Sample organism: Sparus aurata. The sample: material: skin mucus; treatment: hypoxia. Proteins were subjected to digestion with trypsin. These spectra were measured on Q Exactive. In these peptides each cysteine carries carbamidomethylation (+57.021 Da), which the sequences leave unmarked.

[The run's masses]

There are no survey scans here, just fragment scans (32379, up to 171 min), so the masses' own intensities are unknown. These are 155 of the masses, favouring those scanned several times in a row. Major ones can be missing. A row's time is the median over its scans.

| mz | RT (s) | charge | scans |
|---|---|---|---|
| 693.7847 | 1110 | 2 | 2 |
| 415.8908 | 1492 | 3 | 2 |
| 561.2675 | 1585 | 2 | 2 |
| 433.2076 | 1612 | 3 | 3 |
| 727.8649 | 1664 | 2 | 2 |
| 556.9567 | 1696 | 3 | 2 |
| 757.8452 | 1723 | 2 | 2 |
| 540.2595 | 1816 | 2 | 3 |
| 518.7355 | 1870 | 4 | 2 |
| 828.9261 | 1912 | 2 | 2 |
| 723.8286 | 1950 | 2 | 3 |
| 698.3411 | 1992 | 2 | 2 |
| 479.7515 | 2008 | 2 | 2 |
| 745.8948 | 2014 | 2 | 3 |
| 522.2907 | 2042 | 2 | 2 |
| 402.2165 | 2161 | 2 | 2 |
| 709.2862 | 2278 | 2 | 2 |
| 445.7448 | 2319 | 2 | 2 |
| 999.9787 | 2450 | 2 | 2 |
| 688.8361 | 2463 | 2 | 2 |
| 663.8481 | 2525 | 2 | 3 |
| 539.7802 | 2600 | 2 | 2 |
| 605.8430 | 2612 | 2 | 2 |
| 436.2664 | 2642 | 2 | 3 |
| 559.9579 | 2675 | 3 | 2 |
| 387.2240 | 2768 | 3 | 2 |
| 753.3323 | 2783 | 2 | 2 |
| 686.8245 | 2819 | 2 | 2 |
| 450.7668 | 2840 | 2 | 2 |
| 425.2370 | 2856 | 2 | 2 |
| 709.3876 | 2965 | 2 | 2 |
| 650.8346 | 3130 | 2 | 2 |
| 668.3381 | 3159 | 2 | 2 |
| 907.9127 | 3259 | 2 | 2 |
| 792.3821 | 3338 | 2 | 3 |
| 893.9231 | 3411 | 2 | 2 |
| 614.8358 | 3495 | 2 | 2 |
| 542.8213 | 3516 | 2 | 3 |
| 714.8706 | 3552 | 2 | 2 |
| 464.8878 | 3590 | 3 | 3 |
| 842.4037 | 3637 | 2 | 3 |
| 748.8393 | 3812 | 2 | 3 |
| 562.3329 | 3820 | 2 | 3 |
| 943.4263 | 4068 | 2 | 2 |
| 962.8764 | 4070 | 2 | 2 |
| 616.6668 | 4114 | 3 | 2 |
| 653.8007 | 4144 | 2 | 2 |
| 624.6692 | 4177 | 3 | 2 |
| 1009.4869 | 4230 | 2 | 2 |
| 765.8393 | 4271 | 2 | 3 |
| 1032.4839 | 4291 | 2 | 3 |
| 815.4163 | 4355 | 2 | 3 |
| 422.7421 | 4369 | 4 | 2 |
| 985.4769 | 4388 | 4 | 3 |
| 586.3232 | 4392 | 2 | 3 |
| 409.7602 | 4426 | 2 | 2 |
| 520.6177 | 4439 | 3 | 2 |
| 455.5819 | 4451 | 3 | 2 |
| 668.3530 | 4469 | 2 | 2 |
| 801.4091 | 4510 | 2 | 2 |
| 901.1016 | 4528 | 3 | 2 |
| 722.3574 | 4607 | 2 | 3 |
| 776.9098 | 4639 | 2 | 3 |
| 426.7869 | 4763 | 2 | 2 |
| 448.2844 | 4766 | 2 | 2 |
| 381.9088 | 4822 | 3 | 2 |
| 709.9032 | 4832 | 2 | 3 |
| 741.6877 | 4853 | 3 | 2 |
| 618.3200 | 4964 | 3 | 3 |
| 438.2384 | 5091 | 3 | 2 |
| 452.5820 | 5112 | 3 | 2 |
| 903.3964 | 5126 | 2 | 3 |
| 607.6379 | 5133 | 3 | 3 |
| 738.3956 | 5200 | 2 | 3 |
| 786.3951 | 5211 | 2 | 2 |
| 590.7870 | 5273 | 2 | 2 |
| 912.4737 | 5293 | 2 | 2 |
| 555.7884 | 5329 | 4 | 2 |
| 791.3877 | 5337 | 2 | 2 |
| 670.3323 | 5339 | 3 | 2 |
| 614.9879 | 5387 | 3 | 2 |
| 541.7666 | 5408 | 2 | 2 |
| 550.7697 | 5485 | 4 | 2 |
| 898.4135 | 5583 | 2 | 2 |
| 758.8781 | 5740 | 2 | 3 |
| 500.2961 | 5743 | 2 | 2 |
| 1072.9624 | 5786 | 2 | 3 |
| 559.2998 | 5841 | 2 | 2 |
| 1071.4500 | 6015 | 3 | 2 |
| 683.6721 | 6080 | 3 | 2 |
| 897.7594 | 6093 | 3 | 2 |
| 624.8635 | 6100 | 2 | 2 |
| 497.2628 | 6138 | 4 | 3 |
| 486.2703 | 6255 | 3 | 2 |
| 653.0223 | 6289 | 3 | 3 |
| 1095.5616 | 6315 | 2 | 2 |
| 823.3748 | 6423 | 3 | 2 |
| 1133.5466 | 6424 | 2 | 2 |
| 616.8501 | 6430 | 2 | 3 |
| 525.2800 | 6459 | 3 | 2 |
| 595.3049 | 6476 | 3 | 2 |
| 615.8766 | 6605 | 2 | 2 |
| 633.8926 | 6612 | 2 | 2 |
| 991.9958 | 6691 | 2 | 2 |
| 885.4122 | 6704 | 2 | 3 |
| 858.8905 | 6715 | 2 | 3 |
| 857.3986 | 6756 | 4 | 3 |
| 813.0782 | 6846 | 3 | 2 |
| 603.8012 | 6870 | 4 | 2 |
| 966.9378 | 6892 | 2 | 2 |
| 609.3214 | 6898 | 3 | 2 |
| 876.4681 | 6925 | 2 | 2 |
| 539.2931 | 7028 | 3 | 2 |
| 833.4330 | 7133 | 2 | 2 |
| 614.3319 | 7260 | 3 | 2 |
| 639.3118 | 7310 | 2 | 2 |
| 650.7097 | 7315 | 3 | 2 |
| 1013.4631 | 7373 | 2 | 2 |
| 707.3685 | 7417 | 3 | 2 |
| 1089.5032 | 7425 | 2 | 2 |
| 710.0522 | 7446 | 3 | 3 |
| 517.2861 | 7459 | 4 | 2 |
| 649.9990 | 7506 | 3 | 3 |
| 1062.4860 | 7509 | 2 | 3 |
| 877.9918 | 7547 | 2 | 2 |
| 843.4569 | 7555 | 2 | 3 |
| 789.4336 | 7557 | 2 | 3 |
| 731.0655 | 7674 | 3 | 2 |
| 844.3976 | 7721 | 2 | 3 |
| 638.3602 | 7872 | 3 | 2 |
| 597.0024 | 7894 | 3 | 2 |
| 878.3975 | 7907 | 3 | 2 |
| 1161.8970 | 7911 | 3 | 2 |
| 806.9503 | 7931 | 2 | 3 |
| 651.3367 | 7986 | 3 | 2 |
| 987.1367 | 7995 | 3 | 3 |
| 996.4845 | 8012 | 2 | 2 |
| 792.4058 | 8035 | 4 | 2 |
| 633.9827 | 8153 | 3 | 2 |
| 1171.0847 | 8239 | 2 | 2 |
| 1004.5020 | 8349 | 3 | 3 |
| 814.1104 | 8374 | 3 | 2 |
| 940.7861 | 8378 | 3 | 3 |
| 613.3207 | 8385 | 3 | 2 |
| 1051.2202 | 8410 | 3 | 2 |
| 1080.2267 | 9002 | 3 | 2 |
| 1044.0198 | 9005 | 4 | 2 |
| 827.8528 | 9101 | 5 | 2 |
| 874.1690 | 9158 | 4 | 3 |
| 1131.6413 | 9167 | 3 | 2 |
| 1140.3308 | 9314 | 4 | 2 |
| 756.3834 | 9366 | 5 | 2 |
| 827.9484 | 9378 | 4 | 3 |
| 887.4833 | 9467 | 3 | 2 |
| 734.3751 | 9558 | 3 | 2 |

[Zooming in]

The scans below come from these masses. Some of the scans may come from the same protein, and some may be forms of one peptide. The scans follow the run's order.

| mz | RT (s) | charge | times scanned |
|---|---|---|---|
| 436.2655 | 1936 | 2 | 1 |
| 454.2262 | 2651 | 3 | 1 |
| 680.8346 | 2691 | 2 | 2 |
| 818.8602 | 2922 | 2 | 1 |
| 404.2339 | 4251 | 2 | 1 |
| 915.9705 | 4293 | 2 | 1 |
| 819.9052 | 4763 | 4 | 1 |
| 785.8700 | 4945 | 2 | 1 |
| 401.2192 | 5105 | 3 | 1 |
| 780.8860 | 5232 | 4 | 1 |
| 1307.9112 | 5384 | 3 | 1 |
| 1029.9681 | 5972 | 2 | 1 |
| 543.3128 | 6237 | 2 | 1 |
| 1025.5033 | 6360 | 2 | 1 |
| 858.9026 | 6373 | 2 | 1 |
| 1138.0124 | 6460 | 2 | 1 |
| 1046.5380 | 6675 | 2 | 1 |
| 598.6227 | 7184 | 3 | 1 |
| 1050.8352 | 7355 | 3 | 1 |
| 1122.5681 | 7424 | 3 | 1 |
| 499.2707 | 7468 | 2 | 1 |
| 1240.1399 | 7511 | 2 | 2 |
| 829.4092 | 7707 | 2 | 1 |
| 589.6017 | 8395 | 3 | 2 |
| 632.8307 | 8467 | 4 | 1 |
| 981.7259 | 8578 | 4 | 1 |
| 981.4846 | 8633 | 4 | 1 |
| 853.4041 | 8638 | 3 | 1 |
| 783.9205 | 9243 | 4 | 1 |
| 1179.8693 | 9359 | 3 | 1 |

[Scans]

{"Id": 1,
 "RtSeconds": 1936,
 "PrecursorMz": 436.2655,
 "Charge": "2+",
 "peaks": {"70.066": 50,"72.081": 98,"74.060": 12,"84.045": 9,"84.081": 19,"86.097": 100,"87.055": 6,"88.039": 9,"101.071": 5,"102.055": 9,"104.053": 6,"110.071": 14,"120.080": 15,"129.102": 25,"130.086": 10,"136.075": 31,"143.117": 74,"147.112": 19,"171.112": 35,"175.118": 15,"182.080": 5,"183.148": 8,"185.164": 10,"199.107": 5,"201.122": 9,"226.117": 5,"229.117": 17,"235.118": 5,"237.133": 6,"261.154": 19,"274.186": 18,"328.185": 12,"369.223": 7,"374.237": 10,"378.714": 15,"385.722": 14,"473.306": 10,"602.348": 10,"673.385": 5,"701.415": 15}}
What it could be:
1. AVVEVINK, confident
Protein: Endophilin-A (SH3GL1, A0A671WZX0)
Ions assigned: 147.112: y1; 261.154: y2; 374.237: y3; 473.306: y4; 602.348: y5; 701.415: y6; 171.112: b2; 129.102: y1-H2O; 130.086: y1-NH3; 143.117: a2; 201.122: int. VE-CO; 229.117: int. VE; 328.185: int. VVE; 72.081: imm. V; 84.045: imm. E-H2O; 84.081: imm. K-NH3; 86.097: imm. L/I; 87.055: imm. N; 102.055: imm. E

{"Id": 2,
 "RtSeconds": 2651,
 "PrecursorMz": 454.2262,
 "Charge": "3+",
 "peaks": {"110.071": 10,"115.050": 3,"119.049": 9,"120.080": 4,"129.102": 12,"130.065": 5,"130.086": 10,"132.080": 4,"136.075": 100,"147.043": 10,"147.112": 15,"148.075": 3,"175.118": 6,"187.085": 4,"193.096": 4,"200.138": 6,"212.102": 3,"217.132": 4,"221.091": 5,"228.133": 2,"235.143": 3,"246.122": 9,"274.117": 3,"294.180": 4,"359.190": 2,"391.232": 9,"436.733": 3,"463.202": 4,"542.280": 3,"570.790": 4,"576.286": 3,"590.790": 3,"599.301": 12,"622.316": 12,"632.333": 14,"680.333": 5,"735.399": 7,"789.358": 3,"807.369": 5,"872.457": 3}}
What it could be:
1. YGGPNHISGSPFK, confident
Protein: Filamin B (FLNB, A0A671XU40)
Ions assigned: 147.112: y1; 294.180: y2; 391.232: y3; 622.316: y6; 735.399: y7; 872.457: y8; 436.733: y8^2+; 542.280: y10^2+; 570.790: y11^2+; 599.301: y12^2+; 221.091: b2; 129.102: y1-H2O; 130.086: y1-NH3; 590.790: y12-NH3^2+; 193.096: a2; 115.050: int. GG; 212.102: int. PN; 110.071: imm. H; 120.080: imm. F; 136.075: imm. Y

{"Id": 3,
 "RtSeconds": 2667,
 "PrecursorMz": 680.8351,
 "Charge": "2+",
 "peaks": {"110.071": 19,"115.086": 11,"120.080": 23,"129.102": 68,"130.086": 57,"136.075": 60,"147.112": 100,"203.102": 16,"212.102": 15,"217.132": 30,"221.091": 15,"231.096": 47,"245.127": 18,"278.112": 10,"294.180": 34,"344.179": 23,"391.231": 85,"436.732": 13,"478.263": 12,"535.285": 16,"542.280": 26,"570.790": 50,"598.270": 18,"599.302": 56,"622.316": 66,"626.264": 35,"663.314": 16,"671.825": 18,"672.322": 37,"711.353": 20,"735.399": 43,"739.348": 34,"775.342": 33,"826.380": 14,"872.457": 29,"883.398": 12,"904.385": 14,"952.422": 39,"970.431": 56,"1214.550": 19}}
Same neutral mass as scan 2, in a different charge state and at about the same time. Recurring here: scan 2's y3, y6, y7, y8, y8^2+, y10^2+, y11^2+ and y12^2+.
What it could be:
1. YGGPNHISGSPFK, confident
Protein: Filamin B (FLNB, A0A671XU40)
Ions assigned: 147.112: y1; 294.180: y2; 391.231: y3; 478.263: y4; 535.285: y5; 622.316: y6; 735.399: y7; 872.457: y8; 436.732: y8^2+; 542.280: y10^2+; 570.790: y11^2+; 599.302: y12^2+; 221.091: b2; 278.112: b3; 626.264: b6; 739.348: b7; 826.380: b8; 883.398: b9; 970.431: b10; 1214.550: b12; 129.102: y1-H2O; 130.086: y1-NH3; 952.422: b10-H2O; 598.270: a6; 711.353: a7; 671.825: p-H2O^2+; 672.322: p-NH3^2+; 212.102: int. PN; 217.132: int. PF-CO; 245.127: int. PF; 110.071: imm. H; 120.080: imm. F; 136.075: imm. Y

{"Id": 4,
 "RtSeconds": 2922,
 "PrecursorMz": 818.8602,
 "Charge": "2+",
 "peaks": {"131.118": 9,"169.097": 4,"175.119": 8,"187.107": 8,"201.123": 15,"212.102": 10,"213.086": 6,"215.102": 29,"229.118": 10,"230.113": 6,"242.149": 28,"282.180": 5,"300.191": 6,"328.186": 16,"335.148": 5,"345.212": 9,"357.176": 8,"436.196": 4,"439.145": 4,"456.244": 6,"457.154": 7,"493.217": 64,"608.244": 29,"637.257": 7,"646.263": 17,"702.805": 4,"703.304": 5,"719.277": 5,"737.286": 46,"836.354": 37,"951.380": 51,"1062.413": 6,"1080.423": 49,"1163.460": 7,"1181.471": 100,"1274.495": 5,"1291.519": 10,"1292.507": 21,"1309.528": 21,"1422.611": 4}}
What it could be:
1. VDIQTEDVEDGTCR, confident
Protein: Filamin B (FLNB, A0A671XU40)
Ions assigned: 175.119: y1; 335.148: y2; 436.196: y3; 493.217: y4; 608.244: y5; 737.286: y6; 836.354: y7; 951.380: y8; 1080.423: y9; 1181.471: y10; 1309.528: y11; 1422.611: y12; 215.102: b2; 328.186: b3; 456.244: b4; 719.277: y6-H2O; 1062.413: y9-H2O; 1163.460: y10-H2O; 1291.519: y11-H2O; 1292.507: y11-NH3; 646.263: y11-H2O^2+; 702.805: y12-H2O^2+; 187.107: a2; 300.191: a3; 201.123: int. DI-CO; 212.102: int. QT-H2O; 229.118: int. DI; 230.113: int. QT; 242.149: int. IQ; 357.176: int. DIQ; 703.304: y12-H2O^2+ 13C

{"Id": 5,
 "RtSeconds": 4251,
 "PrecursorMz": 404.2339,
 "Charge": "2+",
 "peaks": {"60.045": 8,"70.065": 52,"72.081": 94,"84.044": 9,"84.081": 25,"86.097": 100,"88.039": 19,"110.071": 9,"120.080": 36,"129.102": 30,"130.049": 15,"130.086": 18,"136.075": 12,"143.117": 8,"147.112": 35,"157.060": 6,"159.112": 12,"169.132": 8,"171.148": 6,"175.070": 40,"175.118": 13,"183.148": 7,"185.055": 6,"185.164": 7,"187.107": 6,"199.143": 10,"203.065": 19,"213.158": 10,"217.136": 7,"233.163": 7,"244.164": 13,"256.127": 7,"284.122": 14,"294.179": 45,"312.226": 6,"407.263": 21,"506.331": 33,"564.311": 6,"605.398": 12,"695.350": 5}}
What it could be:
1. DSVVLFK, confident
Protein: Protein disulfide-isomerase (P4HB, A0A671TLY7)
Ions assigned: 147.112: y1; 294.179: y2; 407.263: y3; 506.331: y4; 605.398: y5; 203.065: b2; 129.102: y1-H2O; 130.086: y1-NH3; 185.055: b2-H2O; 284.122: b3-H2O; 88.039: a1; 175.070: a2; 159.112: int. SV-CO; 171.148: int. VV-CO; 185.164: int. VL-CO; 187.107: int. SV; 199.143: int. VV; 213.158: int. VL; 312.226: int. VVL; 60.045: imm. S; 72.081: imm. V; 84.081: imm. K-NH3; 86.097: imm. L/I; 120.080: imm. F

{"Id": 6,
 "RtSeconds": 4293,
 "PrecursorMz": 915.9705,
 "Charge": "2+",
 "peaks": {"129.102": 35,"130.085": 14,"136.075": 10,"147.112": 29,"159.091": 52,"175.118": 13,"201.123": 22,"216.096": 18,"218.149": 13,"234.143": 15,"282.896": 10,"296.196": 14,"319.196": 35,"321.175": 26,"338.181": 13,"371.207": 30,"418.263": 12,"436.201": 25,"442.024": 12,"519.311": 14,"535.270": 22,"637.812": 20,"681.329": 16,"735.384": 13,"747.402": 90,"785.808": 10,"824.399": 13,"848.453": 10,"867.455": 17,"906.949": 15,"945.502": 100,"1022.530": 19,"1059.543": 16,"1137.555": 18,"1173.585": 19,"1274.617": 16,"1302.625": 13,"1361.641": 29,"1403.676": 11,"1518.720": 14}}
What it could be:
1. LAWVSHDSTVTVVDSSK, fairly confident
Protein: Actin-related protein 2/3 complex subunit (ARPC1B, A0A671U359)
Ions assigned: 147.112: y1; 234.143: y2; 321.175: y3; 436.201: y4; 535.270: y5; 735.384: y7; 1022.530: y10; 1137.555: y11; 1274.617: y12; 637.812: y12^2+; 1361.641: y13; 681.329: y13^2+; 371.207: b3; 129.102: y1-H2O; 130.085: y1-NH3; 906.949: p-H2O^2+; 159.091: imm. W
Further peaks fit a co-eluting peptide: LSINTENNPTPMTVTAK, 2+, precursor 915.97. Ions: 201.123: b2; 218.149: y2; 319.196: y3; 418.263: y4; 519.311: y5; 747.402: y7; 848.453: y8; 945.502: y9; 1059.543: y10; 1173.585: y11; 1302.625: y12; 1403.676: y13

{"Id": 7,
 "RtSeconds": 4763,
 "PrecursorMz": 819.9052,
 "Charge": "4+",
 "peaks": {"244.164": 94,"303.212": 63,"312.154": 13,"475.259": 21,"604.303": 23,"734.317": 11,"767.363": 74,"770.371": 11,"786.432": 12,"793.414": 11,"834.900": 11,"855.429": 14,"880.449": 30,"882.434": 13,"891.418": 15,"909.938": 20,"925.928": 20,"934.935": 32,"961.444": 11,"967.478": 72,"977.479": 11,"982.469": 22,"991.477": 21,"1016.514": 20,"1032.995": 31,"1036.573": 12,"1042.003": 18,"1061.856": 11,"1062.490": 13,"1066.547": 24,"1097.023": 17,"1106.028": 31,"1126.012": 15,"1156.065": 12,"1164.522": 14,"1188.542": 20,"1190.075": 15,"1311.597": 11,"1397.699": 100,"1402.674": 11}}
What it could be:
1. ATTEDRNTALDTLHQNSITQVSIYEGDKR, confident
Protein: Actin-related protein 2/3 complex subunit (ARPC1B, A0A671U359)
Ions assigned: 303.212: y2; 475.259: y4; 604.303: y5; 767.363: y6; 880.449: y7; 967.478: y8; 1066.547: y9; 1188.542: b11; 1402.674: b13; 770.371: b14^2+; 891.418: b16^2+; 934.935: b17^2+; 991.477: b18^2+; 1042.003: b19^2+; 1106.028: b20^2+; 925.928: b17-H2O^2+; 982.469: b18-H2O^2+; 1032.995: b19-H2O^2+; 1097.023: b20-H2O^2+; 1190.075: b22-H2O^2+

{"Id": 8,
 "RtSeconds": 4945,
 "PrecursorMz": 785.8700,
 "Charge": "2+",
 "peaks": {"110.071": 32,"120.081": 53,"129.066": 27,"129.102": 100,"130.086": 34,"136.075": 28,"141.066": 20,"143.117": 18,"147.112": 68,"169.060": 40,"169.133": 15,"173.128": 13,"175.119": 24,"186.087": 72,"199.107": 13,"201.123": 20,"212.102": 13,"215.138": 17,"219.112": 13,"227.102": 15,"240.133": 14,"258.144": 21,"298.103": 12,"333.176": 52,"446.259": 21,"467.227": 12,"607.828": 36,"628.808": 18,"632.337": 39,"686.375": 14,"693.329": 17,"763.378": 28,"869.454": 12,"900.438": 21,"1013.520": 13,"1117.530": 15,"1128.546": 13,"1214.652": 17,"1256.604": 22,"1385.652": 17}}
What it could be:
1. GQEGADLHMWIGEK, confident
Protein: Macrophage-capping protein (CAPG, A0A671VU84)
Ions assigned: 147.112: y1; 333.176: y3; 446.259: y4; 632.337: y5; 763.378: y6; 900.438: y7; 1013.520: y8; 1128.546: y9; 1256.604: y11; 628.808: y11^2+; 1385.652: y12; 693.329: y12^2+; 186.087: b2; 129.102: y1-H2O; 130.086: y1-NH3; 258.144: y2-H2O; 169.060: b2-NH3; 298.103: b3-NH3; 129.066: int. GA; 110.071: imm. H

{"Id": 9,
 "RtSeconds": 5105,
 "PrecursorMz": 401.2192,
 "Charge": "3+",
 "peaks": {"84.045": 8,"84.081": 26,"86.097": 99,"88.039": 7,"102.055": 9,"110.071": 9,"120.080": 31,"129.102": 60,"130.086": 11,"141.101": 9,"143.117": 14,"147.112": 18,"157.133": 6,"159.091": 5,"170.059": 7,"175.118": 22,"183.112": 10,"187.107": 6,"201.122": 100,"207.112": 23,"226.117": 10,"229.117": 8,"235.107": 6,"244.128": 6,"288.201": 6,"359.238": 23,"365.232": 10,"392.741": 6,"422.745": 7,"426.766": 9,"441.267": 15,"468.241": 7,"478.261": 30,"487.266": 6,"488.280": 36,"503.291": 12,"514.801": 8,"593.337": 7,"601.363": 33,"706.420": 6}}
What it could be:
1. DLEDKLEALR, confident
Protein: Glucosidase 2 subunit beta (PRKCSH, A0A671V788)
Ions assigned: 175.118: y1; 288.201: y2; 359.238: y3; 488.280: y4; 601.363: y5; 365.232: y6^2+; 422.745: y7^2+; 487.266: y8^2+; 229.117: b2; 478.261: y8-H2O^2+; 88.039: a1; 201.122: a2; 244.128: int. DK; 84.045: imm. E-H2O; 84.081: imm. K-NH3; 86.097: imm. L/I; 102.055: imm. E

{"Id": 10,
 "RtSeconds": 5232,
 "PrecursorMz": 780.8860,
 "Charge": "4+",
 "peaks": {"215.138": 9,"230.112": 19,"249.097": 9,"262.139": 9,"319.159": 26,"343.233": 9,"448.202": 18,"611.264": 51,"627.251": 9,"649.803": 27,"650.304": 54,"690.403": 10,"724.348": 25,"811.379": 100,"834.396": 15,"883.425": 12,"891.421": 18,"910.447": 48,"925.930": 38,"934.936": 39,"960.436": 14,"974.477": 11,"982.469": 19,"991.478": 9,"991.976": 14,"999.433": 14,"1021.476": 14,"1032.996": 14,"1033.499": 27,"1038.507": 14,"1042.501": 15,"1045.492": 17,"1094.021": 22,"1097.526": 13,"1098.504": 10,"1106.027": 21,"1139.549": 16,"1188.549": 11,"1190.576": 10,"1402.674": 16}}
Relative to scan 7, the neutral mass is about 156.08 Da lighter. The peaks in common include scan 7's b11, b13, b16^2+, b17^2+, b18^2+ and b20^2+.
What it could be:
1. ATTEDRNTALDTLHQNSITQVSIYEGDK, confident
Protein: Actin-related protein 2/3 complex subunit (ARPC1B, A0A671U359)
Ions assigned: 262.139: y2; 319.159: y3; 448.202: y4; 611.264: y5; 724.348: y6; 811.379: y7; 910.447: y8; 1038.507: y9; 1139.549: y10; 960.436: b9; 1188.549: b11; 1402.674: b13; 834.396: b15^2+; 891.421: b16^2+; 934.936: b17^2+; 991.478: b18^2+; 1106.027: b20^2+; 1021.476: y9-NH3; 925.930: b17-H2O^2+; 982.469: b18-H2O^2+; 1032.996: b19-H2O^2+; 1097.526: b20-NH3^2+; 1190.576: b22-NH3^2+; 215.138: int. TL; 230.112: int. TQ; 991.976: b18^2+ 13C; 1033.499: b19-H2O^2+ 13C

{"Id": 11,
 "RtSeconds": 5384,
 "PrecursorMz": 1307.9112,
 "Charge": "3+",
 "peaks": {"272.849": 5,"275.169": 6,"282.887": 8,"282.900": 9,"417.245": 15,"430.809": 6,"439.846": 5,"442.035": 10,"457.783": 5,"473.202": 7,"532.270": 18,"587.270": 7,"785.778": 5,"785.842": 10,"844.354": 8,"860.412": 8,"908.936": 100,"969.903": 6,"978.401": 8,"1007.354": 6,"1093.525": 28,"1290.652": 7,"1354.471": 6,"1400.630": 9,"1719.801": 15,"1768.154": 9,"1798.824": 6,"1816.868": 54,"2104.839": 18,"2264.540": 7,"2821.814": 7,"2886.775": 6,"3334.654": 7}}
What it could be:
1. SPPTTQTQEQKDDDDEGTMPPYDDQTQNLIDAAQK isolated at M+1, tentative
Protein: Glucosidase 2 subunit beta (PRKCSH, A0A671V788), if the peptide is right
Ions assigned: 275.169: y2; 417.245: y4; 532.270: y5; 1719.801: y15; 860.412: y15^2+; 1816.868: y16; 908.936: y16^2+; 2104.839: b19; 978.401: b18-H2O^2+; 473.202: int. PPYD

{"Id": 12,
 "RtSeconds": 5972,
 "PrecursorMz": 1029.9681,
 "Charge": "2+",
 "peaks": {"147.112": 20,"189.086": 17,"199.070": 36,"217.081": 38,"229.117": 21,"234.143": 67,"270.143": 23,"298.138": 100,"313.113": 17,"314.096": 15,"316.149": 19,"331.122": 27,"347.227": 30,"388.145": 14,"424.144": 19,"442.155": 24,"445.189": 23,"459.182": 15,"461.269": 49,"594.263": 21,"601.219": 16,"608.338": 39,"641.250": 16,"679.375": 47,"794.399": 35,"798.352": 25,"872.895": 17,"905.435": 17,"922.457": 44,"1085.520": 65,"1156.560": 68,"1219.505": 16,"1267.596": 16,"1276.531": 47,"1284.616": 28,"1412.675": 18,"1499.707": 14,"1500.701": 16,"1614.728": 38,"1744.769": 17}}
What it could be:
1. DTVEN[Deamidated]SQQAYQDAFNISK, fairly confident
Protein: Tyrosine 3-monooxygenase/tryptophan 5-monooxygenase activation protein beta (YWHAB, A0A671UQC4)
Ions assigned: 147.112: y1; 234.143: y2; 347.227: y3; 461.269: y4; 608.338: y5; 679.375: y6; 794.399: y7; 922.457: y8; 1085.520: y9; 1156.560: y10; 1284.616: y11; 1412.675: y12; 1499.707: y13; 1614.728: y14; 217.081: b2; 316.149: b3; 445.189: b4; 905.435: y8-NH3; 1267.596: y11-NH3; 199.070: b2-H2O; 298.138: b3-H2O; 189.086: a2; 229.117: int. VE; 313.113: int. N[Deamidated]SQ-H2O; 331.122: int. N[Deamidated]SQ; 459.182: int. N[Deamidated]SQQ; 1500.701: y13 13C

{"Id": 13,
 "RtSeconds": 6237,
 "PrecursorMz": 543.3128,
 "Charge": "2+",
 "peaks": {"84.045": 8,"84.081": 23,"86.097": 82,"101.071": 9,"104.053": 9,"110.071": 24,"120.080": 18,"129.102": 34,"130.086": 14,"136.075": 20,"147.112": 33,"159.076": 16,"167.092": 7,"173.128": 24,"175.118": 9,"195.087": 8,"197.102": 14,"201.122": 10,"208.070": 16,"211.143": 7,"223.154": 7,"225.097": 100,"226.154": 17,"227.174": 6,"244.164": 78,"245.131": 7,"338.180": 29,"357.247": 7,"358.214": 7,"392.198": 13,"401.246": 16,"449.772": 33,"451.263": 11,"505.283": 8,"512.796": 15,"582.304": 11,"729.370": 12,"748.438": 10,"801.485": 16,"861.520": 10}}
What it could be:
1. SHILMFLPK, confident
Protein: Protein disulfide-isomerase (P4HB, A0A671TLY7)
Ions assigned: 147.112: y1; 244.164: y2; 357.247: y3; 748.438: y6; 861.520: y7; 225.097: b2; 338.180: b3; 451.263: b4; 582.304: b5; 729.370: b6; 129.102: y1-H2O; 130.086: y1-NH3; 226.154: y2-H2O; 197.102: a2; 211.143: int. LP; 227.174: int. IL; 245.131: int. LM; 358.214: int. ILM; 392.198: int. LMF; 505.283: int. ILMF; 84.081: imm. K-NH3; 86.097: imm. L/I; 104.053: imm. M; 110.071: imm. H; 120.080: imm. F

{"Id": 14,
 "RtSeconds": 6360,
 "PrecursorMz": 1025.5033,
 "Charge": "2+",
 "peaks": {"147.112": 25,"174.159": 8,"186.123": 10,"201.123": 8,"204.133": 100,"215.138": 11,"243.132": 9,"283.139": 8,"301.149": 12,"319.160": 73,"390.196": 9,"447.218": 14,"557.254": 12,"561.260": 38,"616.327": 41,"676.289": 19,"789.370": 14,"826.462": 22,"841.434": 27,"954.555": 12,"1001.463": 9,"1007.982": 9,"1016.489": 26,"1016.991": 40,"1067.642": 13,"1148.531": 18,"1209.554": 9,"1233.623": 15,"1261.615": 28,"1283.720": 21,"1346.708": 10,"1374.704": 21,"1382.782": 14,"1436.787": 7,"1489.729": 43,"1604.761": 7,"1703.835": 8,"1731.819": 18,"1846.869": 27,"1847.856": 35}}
What it could be:
1. ELLVRDDCFILDNGAN[Deamidated]GK, confident
Protein: Macrophage-capping protein (CAPG, A0A671VU84)
Ions assigned: 147.112: y1; 204.133: y2; 319.160: y3; 390.196: y4; 447.218: y5; 561.260: y6; 676.289: y7; 789.370: y8; 1209.554: y11; 243.132: b2; 841.434: b7; 1001.463: b8; 1148.531: b9; 1261.615: b10; 1374.704: b11; 1489.729: b12; 1731.819: b15; 1846.869: b16; 186.123: y2-H2O; 301.149: y3-H2O; 215.138: a2; 1233.623: a10; 1346.708: a11; 1703.835: a15; 1016.489: p-H2O^2+; 1016.991: p-NH3^2+

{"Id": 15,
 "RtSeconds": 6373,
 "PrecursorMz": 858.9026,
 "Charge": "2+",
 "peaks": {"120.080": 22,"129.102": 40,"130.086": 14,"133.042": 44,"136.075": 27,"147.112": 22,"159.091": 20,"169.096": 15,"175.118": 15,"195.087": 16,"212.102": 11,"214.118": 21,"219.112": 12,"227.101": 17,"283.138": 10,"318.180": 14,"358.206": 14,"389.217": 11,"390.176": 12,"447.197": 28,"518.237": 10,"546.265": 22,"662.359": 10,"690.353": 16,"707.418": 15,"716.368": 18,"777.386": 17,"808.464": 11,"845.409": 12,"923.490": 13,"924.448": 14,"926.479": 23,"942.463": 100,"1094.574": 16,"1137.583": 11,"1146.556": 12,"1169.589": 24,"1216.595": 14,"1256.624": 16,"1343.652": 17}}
What it could be:
1. GGVCSSGGLPEGLVGHSF, confident
Protein: Lamin A (LMNA, A0A671W445)
Ions assigned: 390.176: y3; 447.197: y4; 546.265: y5; 716.368: y7; 845.409: y8; 942.463: y9; 1169.589: y12; 1256.624: y13; 1343.652: y14; 214.118: b3; 924.448: y9-H2O; 195.087: int. GH; 227.101: int. PE; 120.080: imm. F; 133.042: imm. C(cam)

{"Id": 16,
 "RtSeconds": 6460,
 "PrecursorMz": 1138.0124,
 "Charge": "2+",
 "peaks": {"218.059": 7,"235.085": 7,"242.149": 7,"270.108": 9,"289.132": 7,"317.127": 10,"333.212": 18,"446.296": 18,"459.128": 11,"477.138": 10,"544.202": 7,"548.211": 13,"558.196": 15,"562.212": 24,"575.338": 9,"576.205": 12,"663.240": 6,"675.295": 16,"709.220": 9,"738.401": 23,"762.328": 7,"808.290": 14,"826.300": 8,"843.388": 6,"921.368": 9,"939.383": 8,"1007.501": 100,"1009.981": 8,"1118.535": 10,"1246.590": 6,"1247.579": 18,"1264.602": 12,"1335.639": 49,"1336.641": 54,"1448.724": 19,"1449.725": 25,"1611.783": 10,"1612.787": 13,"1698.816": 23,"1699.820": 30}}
What it could be:
1. DGSCGVSYIAQEPGDYEISVK isolated at M+1, fairly confident
Protein: Filamin B (FLNB, A0A671XU40)
Ions assigned: 333.212: y3; 446.296: y4; 575.338: y5; 738.401: y6; 1007.501: y9; 1264.602: y11; 1335.639: y12; 1448.724: y13; 1611.783: y14; 1698.816: y15; 477.138: b5; 576.205: b6; 663.240: b7; 826.300: b8; 939.383: b9; 1118.535: y10-H2O; 1246.590: y11-H2O; 1247.579: y11-NH3; 459.128: b5-H2O; 558.196: b6-H2O; 808.290: b8-H2O; 921.368: b9-H2O; 548.211: a6; 218.059: int. CG; 270.108: int. PGD; 317.127: int. CGV; 562.212: int. PGDYE; 675.295: int. PGDYEI; 1336.641: y12 13C; 1449.725: y13 13C; 1612.787: y14 13C; 1699.820: y15 13C

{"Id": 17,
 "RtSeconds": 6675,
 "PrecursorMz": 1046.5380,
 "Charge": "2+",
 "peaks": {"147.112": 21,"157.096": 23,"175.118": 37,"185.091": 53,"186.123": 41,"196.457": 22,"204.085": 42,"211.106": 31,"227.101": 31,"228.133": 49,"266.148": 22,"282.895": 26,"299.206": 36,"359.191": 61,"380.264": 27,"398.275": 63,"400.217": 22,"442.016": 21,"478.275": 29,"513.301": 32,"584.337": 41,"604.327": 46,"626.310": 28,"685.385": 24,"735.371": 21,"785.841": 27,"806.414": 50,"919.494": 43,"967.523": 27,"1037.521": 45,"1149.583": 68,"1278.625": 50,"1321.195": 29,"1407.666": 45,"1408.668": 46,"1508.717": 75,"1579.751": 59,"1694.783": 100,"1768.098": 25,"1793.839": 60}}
What it could be:
1. LGKVDATEETELAQEFGVR, fairly confident
Protein: Protein disulfide-isomerase (P4HB, A0A671TLY7)
Ions assigned: 175.118: y1; 478.275: y4; 735.371: y6; 806.414: y7; 919.494: y8; 1149.583: y10; 1278.625: y11; 1407.666: y12; 1508.717: y13; 1579.751: y14; 1694.783: y15; 1793.839: y16; 299.206: b3; 398.275: b4; 513.301: b5; 584.337: b6; 685.385: b7; 380.264: b4-H2O; 1037.521: p-H2O^2+; 157.096: int. GV; 186.123: int. GK; 400.217: int. GKVD; 1408.668: y12 13C

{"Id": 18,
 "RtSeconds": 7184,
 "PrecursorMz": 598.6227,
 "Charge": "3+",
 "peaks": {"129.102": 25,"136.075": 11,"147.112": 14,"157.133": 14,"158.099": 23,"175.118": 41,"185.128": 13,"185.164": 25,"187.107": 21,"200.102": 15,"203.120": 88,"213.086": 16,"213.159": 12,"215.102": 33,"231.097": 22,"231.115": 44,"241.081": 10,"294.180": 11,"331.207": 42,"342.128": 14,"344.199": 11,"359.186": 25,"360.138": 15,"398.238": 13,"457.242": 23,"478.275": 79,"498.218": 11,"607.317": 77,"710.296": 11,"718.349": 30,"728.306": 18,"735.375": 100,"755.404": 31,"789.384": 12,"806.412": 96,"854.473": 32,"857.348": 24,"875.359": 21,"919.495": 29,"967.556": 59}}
Compared with scan 17, the neutral mass is about 298.22 Da lighter. Shared peaks include that scan's y1, y4, y6, y7 and y8.
What it could be:
1. VDATEETELAQEFGVR, confident
Protein: Protein disulfide-isomerase (P4HB, A0A671TLY7)
Ions assigned: 175.118: y1; 331.207: y3; 478.275: y4; 607.317: y5; 735.375: y6; 806.412: y7; 919.495: y8; 215.102: b2; 875.359: b8; 718.349: y6-NH3; 359.186: y6-H2O^2+; 789.384: y7-NH3; 498.218: b5-H2O; 728.306: b7-H2O; 857.348: b8-H2O; 187.107: a2; 157.133: int. LA-CO; 185.128: int. LA; 200.102: int. AQ; 213.086: int. TE-H2O; 231.097: int. TE; 342.128: int. TEE-H2O; 360.138: int. TEE

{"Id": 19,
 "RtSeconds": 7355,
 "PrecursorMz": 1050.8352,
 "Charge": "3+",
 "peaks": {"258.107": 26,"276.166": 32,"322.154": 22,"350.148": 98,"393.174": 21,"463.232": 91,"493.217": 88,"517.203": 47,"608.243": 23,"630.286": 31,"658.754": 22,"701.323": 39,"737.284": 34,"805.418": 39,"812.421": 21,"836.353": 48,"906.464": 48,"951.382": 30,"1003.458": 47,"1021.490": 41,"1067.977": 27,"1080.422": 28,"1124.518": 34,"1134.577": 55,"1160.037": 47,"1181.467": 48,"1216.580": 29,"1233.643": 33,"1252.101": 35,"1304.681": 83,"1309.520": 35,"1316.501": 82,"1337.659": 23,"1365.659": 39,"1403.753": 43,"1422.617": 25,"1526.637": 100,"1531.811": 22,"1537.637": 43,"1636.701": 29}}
Compared with scan 4, this peptide measures about 1513.78 Da heavier. The peaks in common include that scan's y5, y6, y7, y8, y9, y10, y11 and y12.
What it could be:
1. EAGYGGLALAIEGPSKVDIQTEDVEDGTCR, confident
Protein: Filamin B (FLNB, A0A671XU40)
Ions assigned: 493.217: y4; 608.243: y5; 737.284: y6; 836.353: y7; 951.382: y8; 1080.422: y9; 1181.467: y10; 1309.520: y11; 1422.617: y12; 1537.637: y13; 1636.701: y14; 1003.458: y18^2+; 1067.977: y19^2+; 1124.518: y20^2+; 1160.037: y21^2+; 1216.580: y22^2+; 1252.101: y23^2+; 1365.659: y26^2+; 258.107: b3; 517.203: b6-H2O; 630.286: b7-H2O; 701.323: b8-H2O

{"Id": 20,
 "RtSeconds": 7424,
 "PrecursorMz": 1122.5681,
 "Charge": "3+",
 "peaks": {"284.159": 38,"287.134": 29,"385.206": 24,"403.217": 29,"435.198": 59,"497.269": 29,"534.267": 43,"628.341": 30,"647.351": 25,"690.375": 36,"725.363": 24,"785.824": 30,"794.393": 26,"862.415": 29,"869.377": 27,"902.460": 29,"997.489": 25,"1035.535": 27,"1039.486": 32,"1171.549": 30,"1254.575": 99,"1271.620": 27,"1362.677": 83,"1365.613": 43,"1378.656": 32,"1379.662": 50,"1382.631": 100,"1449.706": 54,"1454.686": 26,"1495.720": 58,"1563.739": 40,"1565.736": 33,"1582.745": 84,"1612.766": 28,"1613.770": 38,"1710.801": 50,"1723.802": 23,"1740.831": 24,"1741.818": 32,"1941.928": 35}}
What it could be:
1. SAQPLITDNLDGTVTVQYSPTEAGLHEMHIK, fairly confident
Protein: Filamin B (FLNB, A0A671XU40)
Ions assigned: 794.393: y6; 1035.535: y9; 1362.677: y12; 1449.706: y13; 725.363: y13^2+; 1612.766: y14; 1740.831: y15; 1378.656: y25^2+; 287.134: b3; 497.269: b5; 1723.802: y15-NH3; 1613.770: y14 13C

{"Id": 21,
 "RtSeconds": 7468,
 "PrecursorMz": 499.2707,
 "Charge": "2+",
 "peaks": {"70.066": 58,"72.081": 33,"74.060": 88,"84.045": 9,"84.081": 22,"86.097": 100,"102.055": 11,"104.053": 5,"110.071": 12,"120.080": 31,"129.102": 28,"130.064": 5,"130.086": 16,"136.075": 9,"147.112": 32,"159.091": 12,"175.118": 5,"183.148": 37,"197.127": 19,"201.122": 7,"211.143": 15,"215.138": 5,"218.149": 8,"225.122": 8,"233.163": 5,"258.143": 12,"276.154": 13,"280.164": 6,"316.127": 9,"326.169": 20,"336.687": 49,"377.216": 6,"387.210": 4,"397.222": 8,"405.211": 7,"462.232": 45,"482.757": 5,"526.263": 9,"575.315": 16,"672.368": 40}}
What it could be:
1. [Gln->pyro-Glu]-QLTPIWEK, confident
Protein: Protein disulfide-isomerase (P4HB, A0A671TLY7)
Ions assigned: 147.112: y1; 276.154: y2; 462.232: y3; 575.315: y4; 672.368: y5; 336.687: y5^2+; 387.210: y6^2+; 225.122: b2; 326.169: b3; 129.102: y1-H2O; 130.086: y1-NH3; 258.143: y2-H2O; 405.211: b4-H2O; 84.045: a1; 197.127: a2; 183.148: int. PI-CO; 211.143: int. PI; 215.138: int. LT; 316.127: int. WE; 397.222: int. PIW; 526.263: int. PIWE; 70.066: imm. P; 74.060: imm. T; 84.081: imm. K-NH3; 86.097: imm. L/I; 102.055: imm. E; 159.091: imm. W

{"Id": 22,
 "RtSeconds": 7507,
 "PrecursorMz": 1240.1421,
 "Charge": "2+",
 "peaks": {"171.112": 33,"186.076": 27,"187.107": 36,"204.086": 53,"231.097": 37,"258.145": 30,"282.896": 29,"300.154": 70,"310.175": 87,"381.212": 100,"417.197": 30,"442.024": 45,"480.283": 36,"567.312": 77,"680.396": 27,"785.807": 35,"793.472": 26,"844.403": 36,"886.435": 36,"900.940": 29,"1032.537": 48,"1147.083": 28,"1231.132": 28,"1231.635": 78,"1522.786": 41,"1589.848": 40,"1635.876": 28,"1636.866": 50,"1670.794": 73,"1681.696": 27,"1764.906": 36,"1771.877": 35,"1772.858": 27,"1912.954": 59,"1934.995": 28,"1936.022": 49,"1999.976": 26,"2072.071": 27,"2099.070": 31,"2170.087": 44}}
What it could be:
1. SVTEQGLELSNEERNLLSVAYK, confident
Protein: Tyrosine 3-monooxygenase/tryptophan 5-monooxygenase activation protein beta (YWHAB, A0A671UQC4)
Ions assigned: 310.175: y2; 381.212: y3; 480.283: y4; 567.312: y5; 680.396: y6; 793.472: y7; 1522.786: y13; 1635.876: y14; 1764.906: y15; 1147.083: y20^2+; 187.107: b2; 417.197: b4; 844.403: b8; 1912.954: b17; 1999.976: b18; 2099.070: b19; 2170.087: b20; 1231.132: p-H2O^2+; 171.112: int. GL; 231.097: int. TE; 258.145: int. SVA; 300.154: int. GLE; 1231.635: p-H2O^2+ 13C; 1636.866: y14 13C

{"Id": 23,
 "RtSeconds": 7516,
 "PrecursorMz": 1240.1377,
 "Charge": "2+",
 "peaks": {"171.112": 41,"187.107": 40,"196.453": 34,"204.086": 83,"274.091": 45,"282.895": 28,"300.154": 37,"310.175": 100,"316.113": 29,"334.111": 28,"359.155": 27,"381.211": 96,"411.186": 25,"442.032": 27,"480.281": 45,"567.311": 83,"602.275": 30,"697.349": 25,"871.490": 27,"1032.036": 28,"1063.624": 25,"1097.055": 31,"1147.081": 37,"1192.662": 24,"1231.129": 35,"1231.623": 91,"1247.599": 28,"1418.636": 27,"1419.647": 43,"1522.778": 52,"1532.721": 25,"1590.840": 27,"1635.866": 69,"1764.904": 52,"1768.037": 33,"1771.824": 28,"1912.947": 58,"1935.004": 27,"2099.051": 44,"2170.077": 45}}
Same precursor as scan 22 and at about the same time. The peaks in common include scan 22's y2, y3, y4, y5, y13, y14, y15 and y20^2+.
What it could be:
1. SVTEQGLELSNEERNLLSVAYK, confident
Protein: Tyrosine 3-monooxygenase/tryptophan 5-monooxygenase activation protein beta (YWHAB, A0A671UQC4)
Ions assigned: 310.175: y2; 381.211: y3; 480.281: y4; 567.311: y5; 1063.624: y9; 1192.662: y10; 1522.778: y13; 1635.866: y14; 1764.904: y15; 1935.004: y17; 1032.036: y18^2+; 1147.081: y20^2+; 187.107: b2; 602.275: b6; 1912.947: b17; 2099.051: b19; 2170.077: b20; 697.349: b7-H2O; 1231.129: p-H2O^2+; 1231.623: p-NH3^2+; 171.112: int. GL; 300.154: int. GLE; 359.155: int. TEQ

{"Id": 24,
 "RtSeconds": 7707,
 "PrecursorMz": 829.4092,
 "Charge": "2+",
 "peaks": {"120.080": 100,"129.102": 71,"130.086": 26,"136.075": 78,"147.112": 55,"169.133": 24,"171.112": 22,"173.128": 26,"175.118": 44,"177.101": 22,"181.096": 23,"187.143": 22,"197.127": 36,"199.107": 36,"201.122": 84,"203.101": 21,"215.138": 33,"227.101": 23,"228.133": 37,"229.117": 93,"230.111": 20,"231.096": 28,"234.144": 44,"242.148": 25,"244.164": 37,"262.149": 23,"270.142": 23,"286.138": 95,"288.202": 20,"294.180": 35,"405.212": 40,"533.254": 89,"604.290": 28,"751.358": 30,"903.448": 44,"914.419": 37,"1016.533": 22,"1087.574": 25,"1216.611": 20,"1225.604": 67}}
What it could be: unidentified

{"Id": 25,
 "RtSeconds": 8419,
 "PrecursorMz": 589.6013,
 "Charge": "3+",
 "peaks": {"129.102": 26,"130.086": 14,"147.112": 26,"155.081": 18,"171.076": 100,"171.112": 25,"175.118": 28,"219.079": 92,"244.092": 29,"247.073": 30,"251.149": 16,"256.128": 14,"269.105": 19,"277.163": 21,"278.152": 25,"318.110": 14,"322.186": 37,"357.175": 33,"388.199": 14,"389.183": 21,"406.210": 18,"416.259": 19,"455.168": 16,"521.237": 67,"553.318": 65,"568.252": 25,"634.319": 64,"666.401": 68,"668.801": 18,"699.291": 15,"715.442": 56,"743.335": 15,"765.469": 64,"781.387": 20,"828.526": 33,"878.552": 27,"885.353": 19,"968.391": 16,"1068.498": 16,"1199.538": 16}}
What it could be:
1. DMAIHMADTFIDQMK, confident
Protein: Macrophage-capping protein (CAPG, A0A671VU84)
Ions assigned: 147.112: y1; 278.152: y2; 406.210: y3; 521.237: y4; 634.319: y5; 781.387: y6; 1068.498: y9; 1199.538: y10; 668.801: y11^2+; 247.073: b2; 318.110: b3; 568.252: b5; 699.291: b6; 885.353: b8; 129.102: y1-H2O; 130.086: y1-NH3; 388.199: y3-H2O; 389.183: y3-NH3; 968.391: b9-H2O; 219.079: a2; 244.092: int. DQ; 251.149: int. IH; 269.105: int. HM; 322.186: int. AIH; 357.175: int. IDQ; 455.168: int. HMAD

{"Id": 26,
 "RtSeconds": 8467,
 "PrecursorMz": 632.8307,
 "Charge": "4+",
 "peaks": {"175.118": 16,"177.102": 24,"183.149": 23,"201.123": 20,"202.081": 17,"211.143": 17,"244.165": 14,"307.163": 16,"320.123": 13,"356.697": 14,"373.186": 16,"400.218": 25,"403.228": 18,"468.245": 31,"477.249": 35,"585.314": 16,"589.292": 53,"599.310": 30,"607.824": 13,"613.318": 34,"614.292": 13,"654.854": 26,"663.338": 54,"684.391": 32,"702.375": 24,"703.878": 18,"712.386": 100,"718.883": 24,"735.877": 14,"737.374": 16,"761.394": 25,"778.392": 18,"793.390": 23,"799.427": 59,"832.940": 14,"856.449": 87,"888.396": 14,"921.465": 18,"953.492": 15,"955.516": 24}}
What it could be:
1. YRGVHVPGSPFQFTVGPLGEGGAAK, fairly confident
Protein: Filamin B (FLNB, A0A671XU40)
Ions assigned: 403.228: y5; 589.292: y7; 702.375: y8; 799.427: y9; 400.218: y9^2+; 856.449: y10; 955.516: y11; 613.318: b5; 307.163: b5^2+; 712.386: b6; 356.697: b6^2+; 953.492: b9; 477.249: b9^2+; 599.310: b11^2+; 663.338: b12^2+; 201.123: y2-NH3; 468.245: b9-H2O^2+; 778.392: b14-H2O^2+; 684.391: a6; 183.149: int. PL-CO; 211.143: int. PL; 373.186: int. PFQ; 614.292: int. PGSPFQ

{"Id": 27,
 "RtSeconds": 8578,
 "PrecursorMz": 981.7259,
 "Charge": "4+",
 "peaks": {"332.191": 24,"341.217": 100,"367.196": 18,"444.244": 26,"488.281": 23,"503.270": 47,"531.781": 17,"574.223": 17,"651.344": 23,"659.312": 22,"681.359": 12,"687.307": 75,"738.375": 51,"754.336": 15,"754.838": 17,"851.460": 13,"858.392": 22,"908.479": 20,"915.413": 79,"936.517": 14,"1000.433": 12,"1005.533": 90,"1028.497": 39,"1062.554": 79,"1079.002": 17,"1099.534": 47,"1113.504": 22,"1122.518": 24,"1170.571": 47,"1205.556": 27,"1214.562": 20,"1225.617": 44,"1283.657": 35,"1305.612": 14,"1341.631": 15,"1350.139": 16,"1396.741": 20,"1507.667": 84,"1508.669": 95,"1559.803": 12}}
What it could be:
1. YN[Deamidated]GTHIPESPLQFYVNHASSPSVTAYGPGLSYGVANK, fairly confident
Protein: Filamin B (FLNB, A0A671XU40)
Ions assigned: 332.191: y3; 488.281: y5; 651.344: y6; 738.375: y7; 851.460: y8; 908.479: y9; 1005.533: y10; 503.270: y10^2+; 1062.554: y11; 531.781: y11^2+; 1225.617: y12; 574.223: b5; 687.307: b6; 1000.433: b9; 1079.002: b19^2+; 1122.518: b20^2+; 1214.562: b22^2+; 1350.139: b25^2+; 1113.504: b20-H2O^2+; 1205.556: b22-H2O^2+; 1305.612: b24-H2O^2+; 1341.631: b25-NH3^2+; 659.312: a6

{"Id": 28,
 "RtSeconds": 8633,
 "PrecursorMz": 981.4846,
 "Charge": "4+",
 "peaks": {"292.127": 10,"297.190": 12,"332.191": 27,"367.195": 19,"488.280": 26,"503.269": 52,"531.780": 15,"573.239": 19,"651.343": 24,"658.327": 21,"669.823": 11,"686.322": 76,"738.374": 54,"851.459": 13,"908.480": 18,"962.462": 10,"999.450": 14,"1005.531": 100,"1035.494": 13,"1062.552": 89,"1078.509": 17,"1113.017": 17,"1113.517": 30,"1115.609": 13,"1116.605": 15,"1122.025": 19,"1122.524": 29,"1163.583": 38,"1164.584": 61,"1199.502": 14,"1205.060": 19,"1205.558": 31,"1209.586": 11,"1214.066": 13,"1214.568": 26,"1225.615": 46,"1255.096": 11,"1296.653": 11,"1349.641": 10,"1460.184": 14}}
Relative to scan 27, this peptide measures about 0.97 Da lighter. The peaks in common include that scan's y7, y8, y9, y10, y10^2+, y11, y11^2+ and y12. Shifted by that mass, divided by the ion's charge: scan 27's b9 to 999.450, b19^2+ to 1078.509, b20^2+ to 1122.025, b22^2+ to 1214.066, b25^2+ to 1349.641.
What it could be:
1. YNGTHIPESPLQFYVNHASSPSVTAYGPGLSYGVANK, fairly confident
Protein: Filamin B (FLNB, A0A671XU40)
Ions assigned: 332.191: y3; 488.280: y5; 651.343: y6; 738.374: y7; 851.459: y8; 908.480: y9; 1005.531: y10; 503.269: y10^2+; 1062.552: y11; 531.780: y11^2+; 1225.615: y12; 1296.653: y13; 573.239: b5; 686.322: b6; 999.450: b9; 1209.586: b11; 1078.509: b19^2+; 1122.025: b20^2+; 1214.066: b22^2+; 1349.641: b25^2+; 1113.017: b20-H2O^2+; 1113.517: b20-NH3^2+; 1205.060: b22-H2O^2+; 1205.558: b22-NH3^2+; 1255.096: b23-NH3^2+; 658.327: a6; 292.127: int. AYG; 1122.524: b20^2+ 13C; 1214.568: b22^2+ 13C

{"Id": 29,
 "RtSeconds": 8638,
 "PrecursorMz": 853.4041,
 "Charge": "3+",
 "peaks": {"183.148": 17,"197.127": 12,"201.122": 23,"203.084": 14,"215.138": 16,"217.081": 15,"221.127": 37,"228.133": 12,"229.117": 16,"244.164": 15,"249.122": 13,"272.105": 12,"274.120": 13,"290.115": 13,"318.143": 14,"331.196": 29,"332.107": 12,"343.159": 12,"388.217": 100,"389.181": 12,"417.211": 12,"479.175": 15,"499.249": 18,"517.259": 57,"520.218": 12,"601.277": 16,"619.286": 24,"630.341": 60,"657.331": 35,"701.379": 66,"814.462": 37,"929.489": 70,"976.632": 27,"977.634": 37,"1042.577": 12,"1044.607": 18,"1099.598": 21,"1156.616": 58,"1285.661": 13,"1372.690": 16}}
What it could be:
1. MASFTVFTDDASEGGLDLAIEGPSK, confident
Protein: Filamin B (FLNB, A0A671XU40)
Ions assigned: 331.196: y3; 388.217: y4; 517.259: y5; 630.341: y6; 701.379: y7; 814.462: y8; 929.489: y9; 1042.577: y10; 1099.598: y11; 1156.616: y12; 1285.661: y13; 1372.690: y14; 203.084: b2; 290.115: b3; 499.249: y5-H2O; 272.105: b3-H2O; 520.218: b5-H2O; 619.286: b6-H2O; 201.122: int. TV; 217.081: int. TD; 221.127: int. FT-CO; 228.133: int. GGL; 229.117: int. LD; 249.122: int. FT; 332.107: int. TDD; 343.159: int. GGLD; 479.175: int. FTDD

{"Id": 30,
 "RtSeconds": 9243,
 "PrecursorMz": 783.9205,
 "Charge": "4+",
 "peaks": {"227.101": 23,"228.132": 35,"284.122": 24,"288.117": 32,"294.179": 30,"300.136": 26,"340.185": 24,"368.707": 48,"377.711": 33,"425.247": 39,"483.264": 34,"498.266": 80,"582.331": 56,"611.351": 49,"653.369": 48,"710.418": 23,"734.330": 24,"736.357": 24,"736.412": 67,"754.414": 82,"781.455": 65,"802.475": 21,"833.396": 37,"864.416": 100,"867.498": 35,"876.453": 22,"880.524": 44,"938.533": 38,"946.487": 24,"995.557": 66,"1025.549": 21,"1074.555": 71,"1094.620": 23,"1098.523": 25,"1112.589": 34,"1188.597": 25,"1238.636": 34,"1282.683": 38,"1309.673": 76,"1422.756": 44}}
What it could be:
1. RTGPAVATLAGVSEAESLIADNEVAVIGFFK, confident
Protein: Protein disulfide-isomerase (P4HB, A0A671TLY7)
Ions assigned: 294.179: y2; 498.266: y4; 611.351: y5; 710.418: y6; 781.455: y7; 880.524: y8; 1238.636: y11; 1309.673: y12; 1422.756: y13; 876.453: y16^2+; 483.264: b5; 582.331: b6; 653.369: b7; 754.414: b8; 377.711: b8^2+; 867.498: b9; 938.533: b10; 995.557: b11; 1094.620: b12; 736.412: b8-H2O; 368.707: b8-H2O^2+; 425.247: b9-H2O^2+; 228.132: int. AGV; 288.117: int. SEA

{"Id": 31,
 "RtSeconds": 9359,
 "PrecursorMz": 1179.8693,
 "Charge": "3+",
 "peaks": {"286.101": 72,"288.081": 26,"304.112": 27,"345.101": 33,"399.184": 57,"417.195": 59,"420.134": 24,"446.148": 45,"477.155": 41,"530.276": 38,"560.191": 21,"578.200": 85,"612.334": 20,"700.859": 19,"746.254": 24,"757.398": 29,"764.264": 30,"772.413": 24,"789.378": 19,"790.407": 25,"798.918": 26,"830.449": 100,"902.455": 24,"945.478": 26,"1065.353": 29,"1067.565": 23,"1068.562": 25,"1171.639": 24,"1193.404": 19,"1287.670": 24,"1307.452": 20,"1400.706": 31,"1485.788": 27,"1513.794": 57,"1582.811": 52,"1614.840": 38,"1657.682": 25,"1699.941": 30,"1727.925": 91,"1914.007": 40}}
What it could be:
1. DSTLIMQLLRDNLTLWTSENQGDEGETGDGDN, confident
Protein: Tyrosine 3-monooxygenase/tryptophan 5-monooxygenase activation protein beta (YWHAB, A0A671UQC4)
Ions assigned: 420.134: y4; 477.155: y5; 578.200: y6; 764.264: y8; 1065.353: y11; 1193.404: y12; 1307.452: y13; 304.112: b3; 417.195: b4; 530.276: b5; 789.378: b7; 902.455: b8; 1171.639: b10; 1400.706: b12; 700.859: b12^2+; 1513.794: b13; 757.398: b13^2+; 1614.840: b14; 1727.925: b15; 1914.007: b16; 288.081: y3-NH3; 560.191: y6-H2O; 746.254: y8-H2O; 286.101: b3-H2O; 399.184: b4-H2O; 798.918: b14-H2O^2+; 345.101: int. GDGD

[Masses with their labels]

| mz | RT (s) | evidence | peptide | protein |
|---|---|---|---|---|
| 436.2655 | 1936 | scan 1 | AVVEVINK | SH3GL1 |
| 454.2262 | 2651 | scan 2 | YGGPNHISGSPFK | FLNB |
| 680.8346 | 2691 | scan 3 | YGGPNHISGSPFK | FLNB |
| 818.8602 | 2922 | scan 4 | VDIQTEDVEDGTCR | FLNB |
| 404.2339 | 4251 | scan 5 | DSVVLFK | P4HB |
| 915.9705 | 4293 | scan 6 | LAWVSHDSTVTVVDSSK | ARPC1B |
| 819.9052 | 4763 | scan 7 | ATTEDRNTALDTLHQNSITQVSIYEGDKR | ARPC1B |
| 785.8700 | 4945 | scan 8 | GQEGADLHMWIGEK | CAPG |
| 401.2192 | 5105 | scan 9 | DLEDKLEALR | PRKCSH |
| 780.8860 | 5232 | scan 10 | ATTEDRNTALDTLHQNSITQVSIYEGDK | ARPC1B |
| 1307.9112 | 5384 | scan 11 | SPPTTQTQEQKDDDDEGTMPPYDDQTQNLIDAAQK isolated at M+1 (uncertain) | PRKCSH, if the peptide is right |
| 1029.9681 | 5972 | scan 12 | DTVEN[Deamidated]SQQAYQDAFNISK | YWHAB |
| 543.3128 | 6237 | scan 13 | SHILMFLPK | P4HB |
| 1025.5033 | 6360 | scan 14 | ELLVRDDCFILDNGAN[Deamidated]GK | CAPG |
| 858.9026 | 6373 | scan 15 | GGVCSSGGLPEGLVGHSF | LMNA |
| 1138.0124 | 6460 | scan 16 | DGSCGVSYIAQEPGDYEISVK isolated at M+1 | FLNB |
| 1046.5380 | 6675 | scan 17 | LGKVDATEETELAQEFGVR | P4HB |
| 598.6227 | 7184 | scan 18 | VDATEETELAQEFGVR | P4HB |
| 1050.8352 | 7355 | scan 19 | EAGYGGLALAIEGPSKVDIQTEDVEDGTCR | FLNB |
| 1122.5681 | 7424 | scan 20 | SAQPLITDNLDGTVTVQYSPTEAGLHEMHIK | FLNB |
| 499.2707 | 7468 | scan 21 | [Gln->pyro-Glu]-QLTPIWEK | P4HB |
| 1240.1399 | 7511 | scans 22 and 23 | SVTEQGLELSNEERNLLSVAYK | YWHAB |
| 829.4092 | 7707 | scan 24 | unlabelled | - |
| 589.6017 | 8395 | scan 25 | DMAIHMADTFIDQMK | CAPG |
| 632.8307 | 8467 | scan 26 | YRGVHVPGSPFQFTVGPLGEGGAAK | FLNB |
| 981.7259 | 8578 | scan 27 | YN[Deamidated]GTHIPESPLQFYVNHASSPSVTAYGPGLSYGVANK | FLNB |
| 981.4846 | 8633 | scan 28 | YNGTHIPESPLQFYVNHASSPSVTAYGPGLSYGVANK | FLNB |
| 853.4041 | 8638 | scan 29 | MASFTVFTDDASEGGLDLAIEGPSK | FLNB |
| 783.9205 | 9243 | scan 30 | RTGPAVATLAGVSEAESLIADNEVAVIGFFK | P4HB |
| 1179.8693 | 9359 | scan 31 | DSTLIMQLLRDNLTLWTSENQGDEGETGDGDN | YWHAB |

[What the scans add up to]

- Scans 2, 3, 4, 16, 19, 20, 26, 27, 28 and 29: 8 peptides of Filamin B (FLNB, A0A671XU40). These scans cover residues 1772-1864, 2030-2059, 2172-2196, 2246-2266 and 2457-2469 of its 2605 residues.
- Scans 5, 13, 17, 18, 21 and 30: 6 peptides of Protein disulfide-isomerase (P4HB, A0A671TLY7). These scans cover residues 77-95, 130-160, 199-205, 253-261 and 400-407 of its 513 residues.
- Scans 6, 7 and 10: 3 peptides of Actin-related protein 2/3 complex subunit (ARPC1B, A0A671U359). These scans cover residues 219-235 and 310-338 of its 370 residues.
- Scans 8, 14 and 25: 3 peptides of Macrophage-capping protein (CAPG, A0A671VU84). These scans cover residues 71-84, 287-304 and 319-333 of its 361 residues.
- Scans 12, 22, 23 and 31: 3 peptides of Tyrosine 3-monooxygenase/tryptophan 5-monooxygenase activation protein beta (YWHAB, A0A671UQC4). These scans cover residues 28-49, 140-157 and 213-244 of its 244 residues.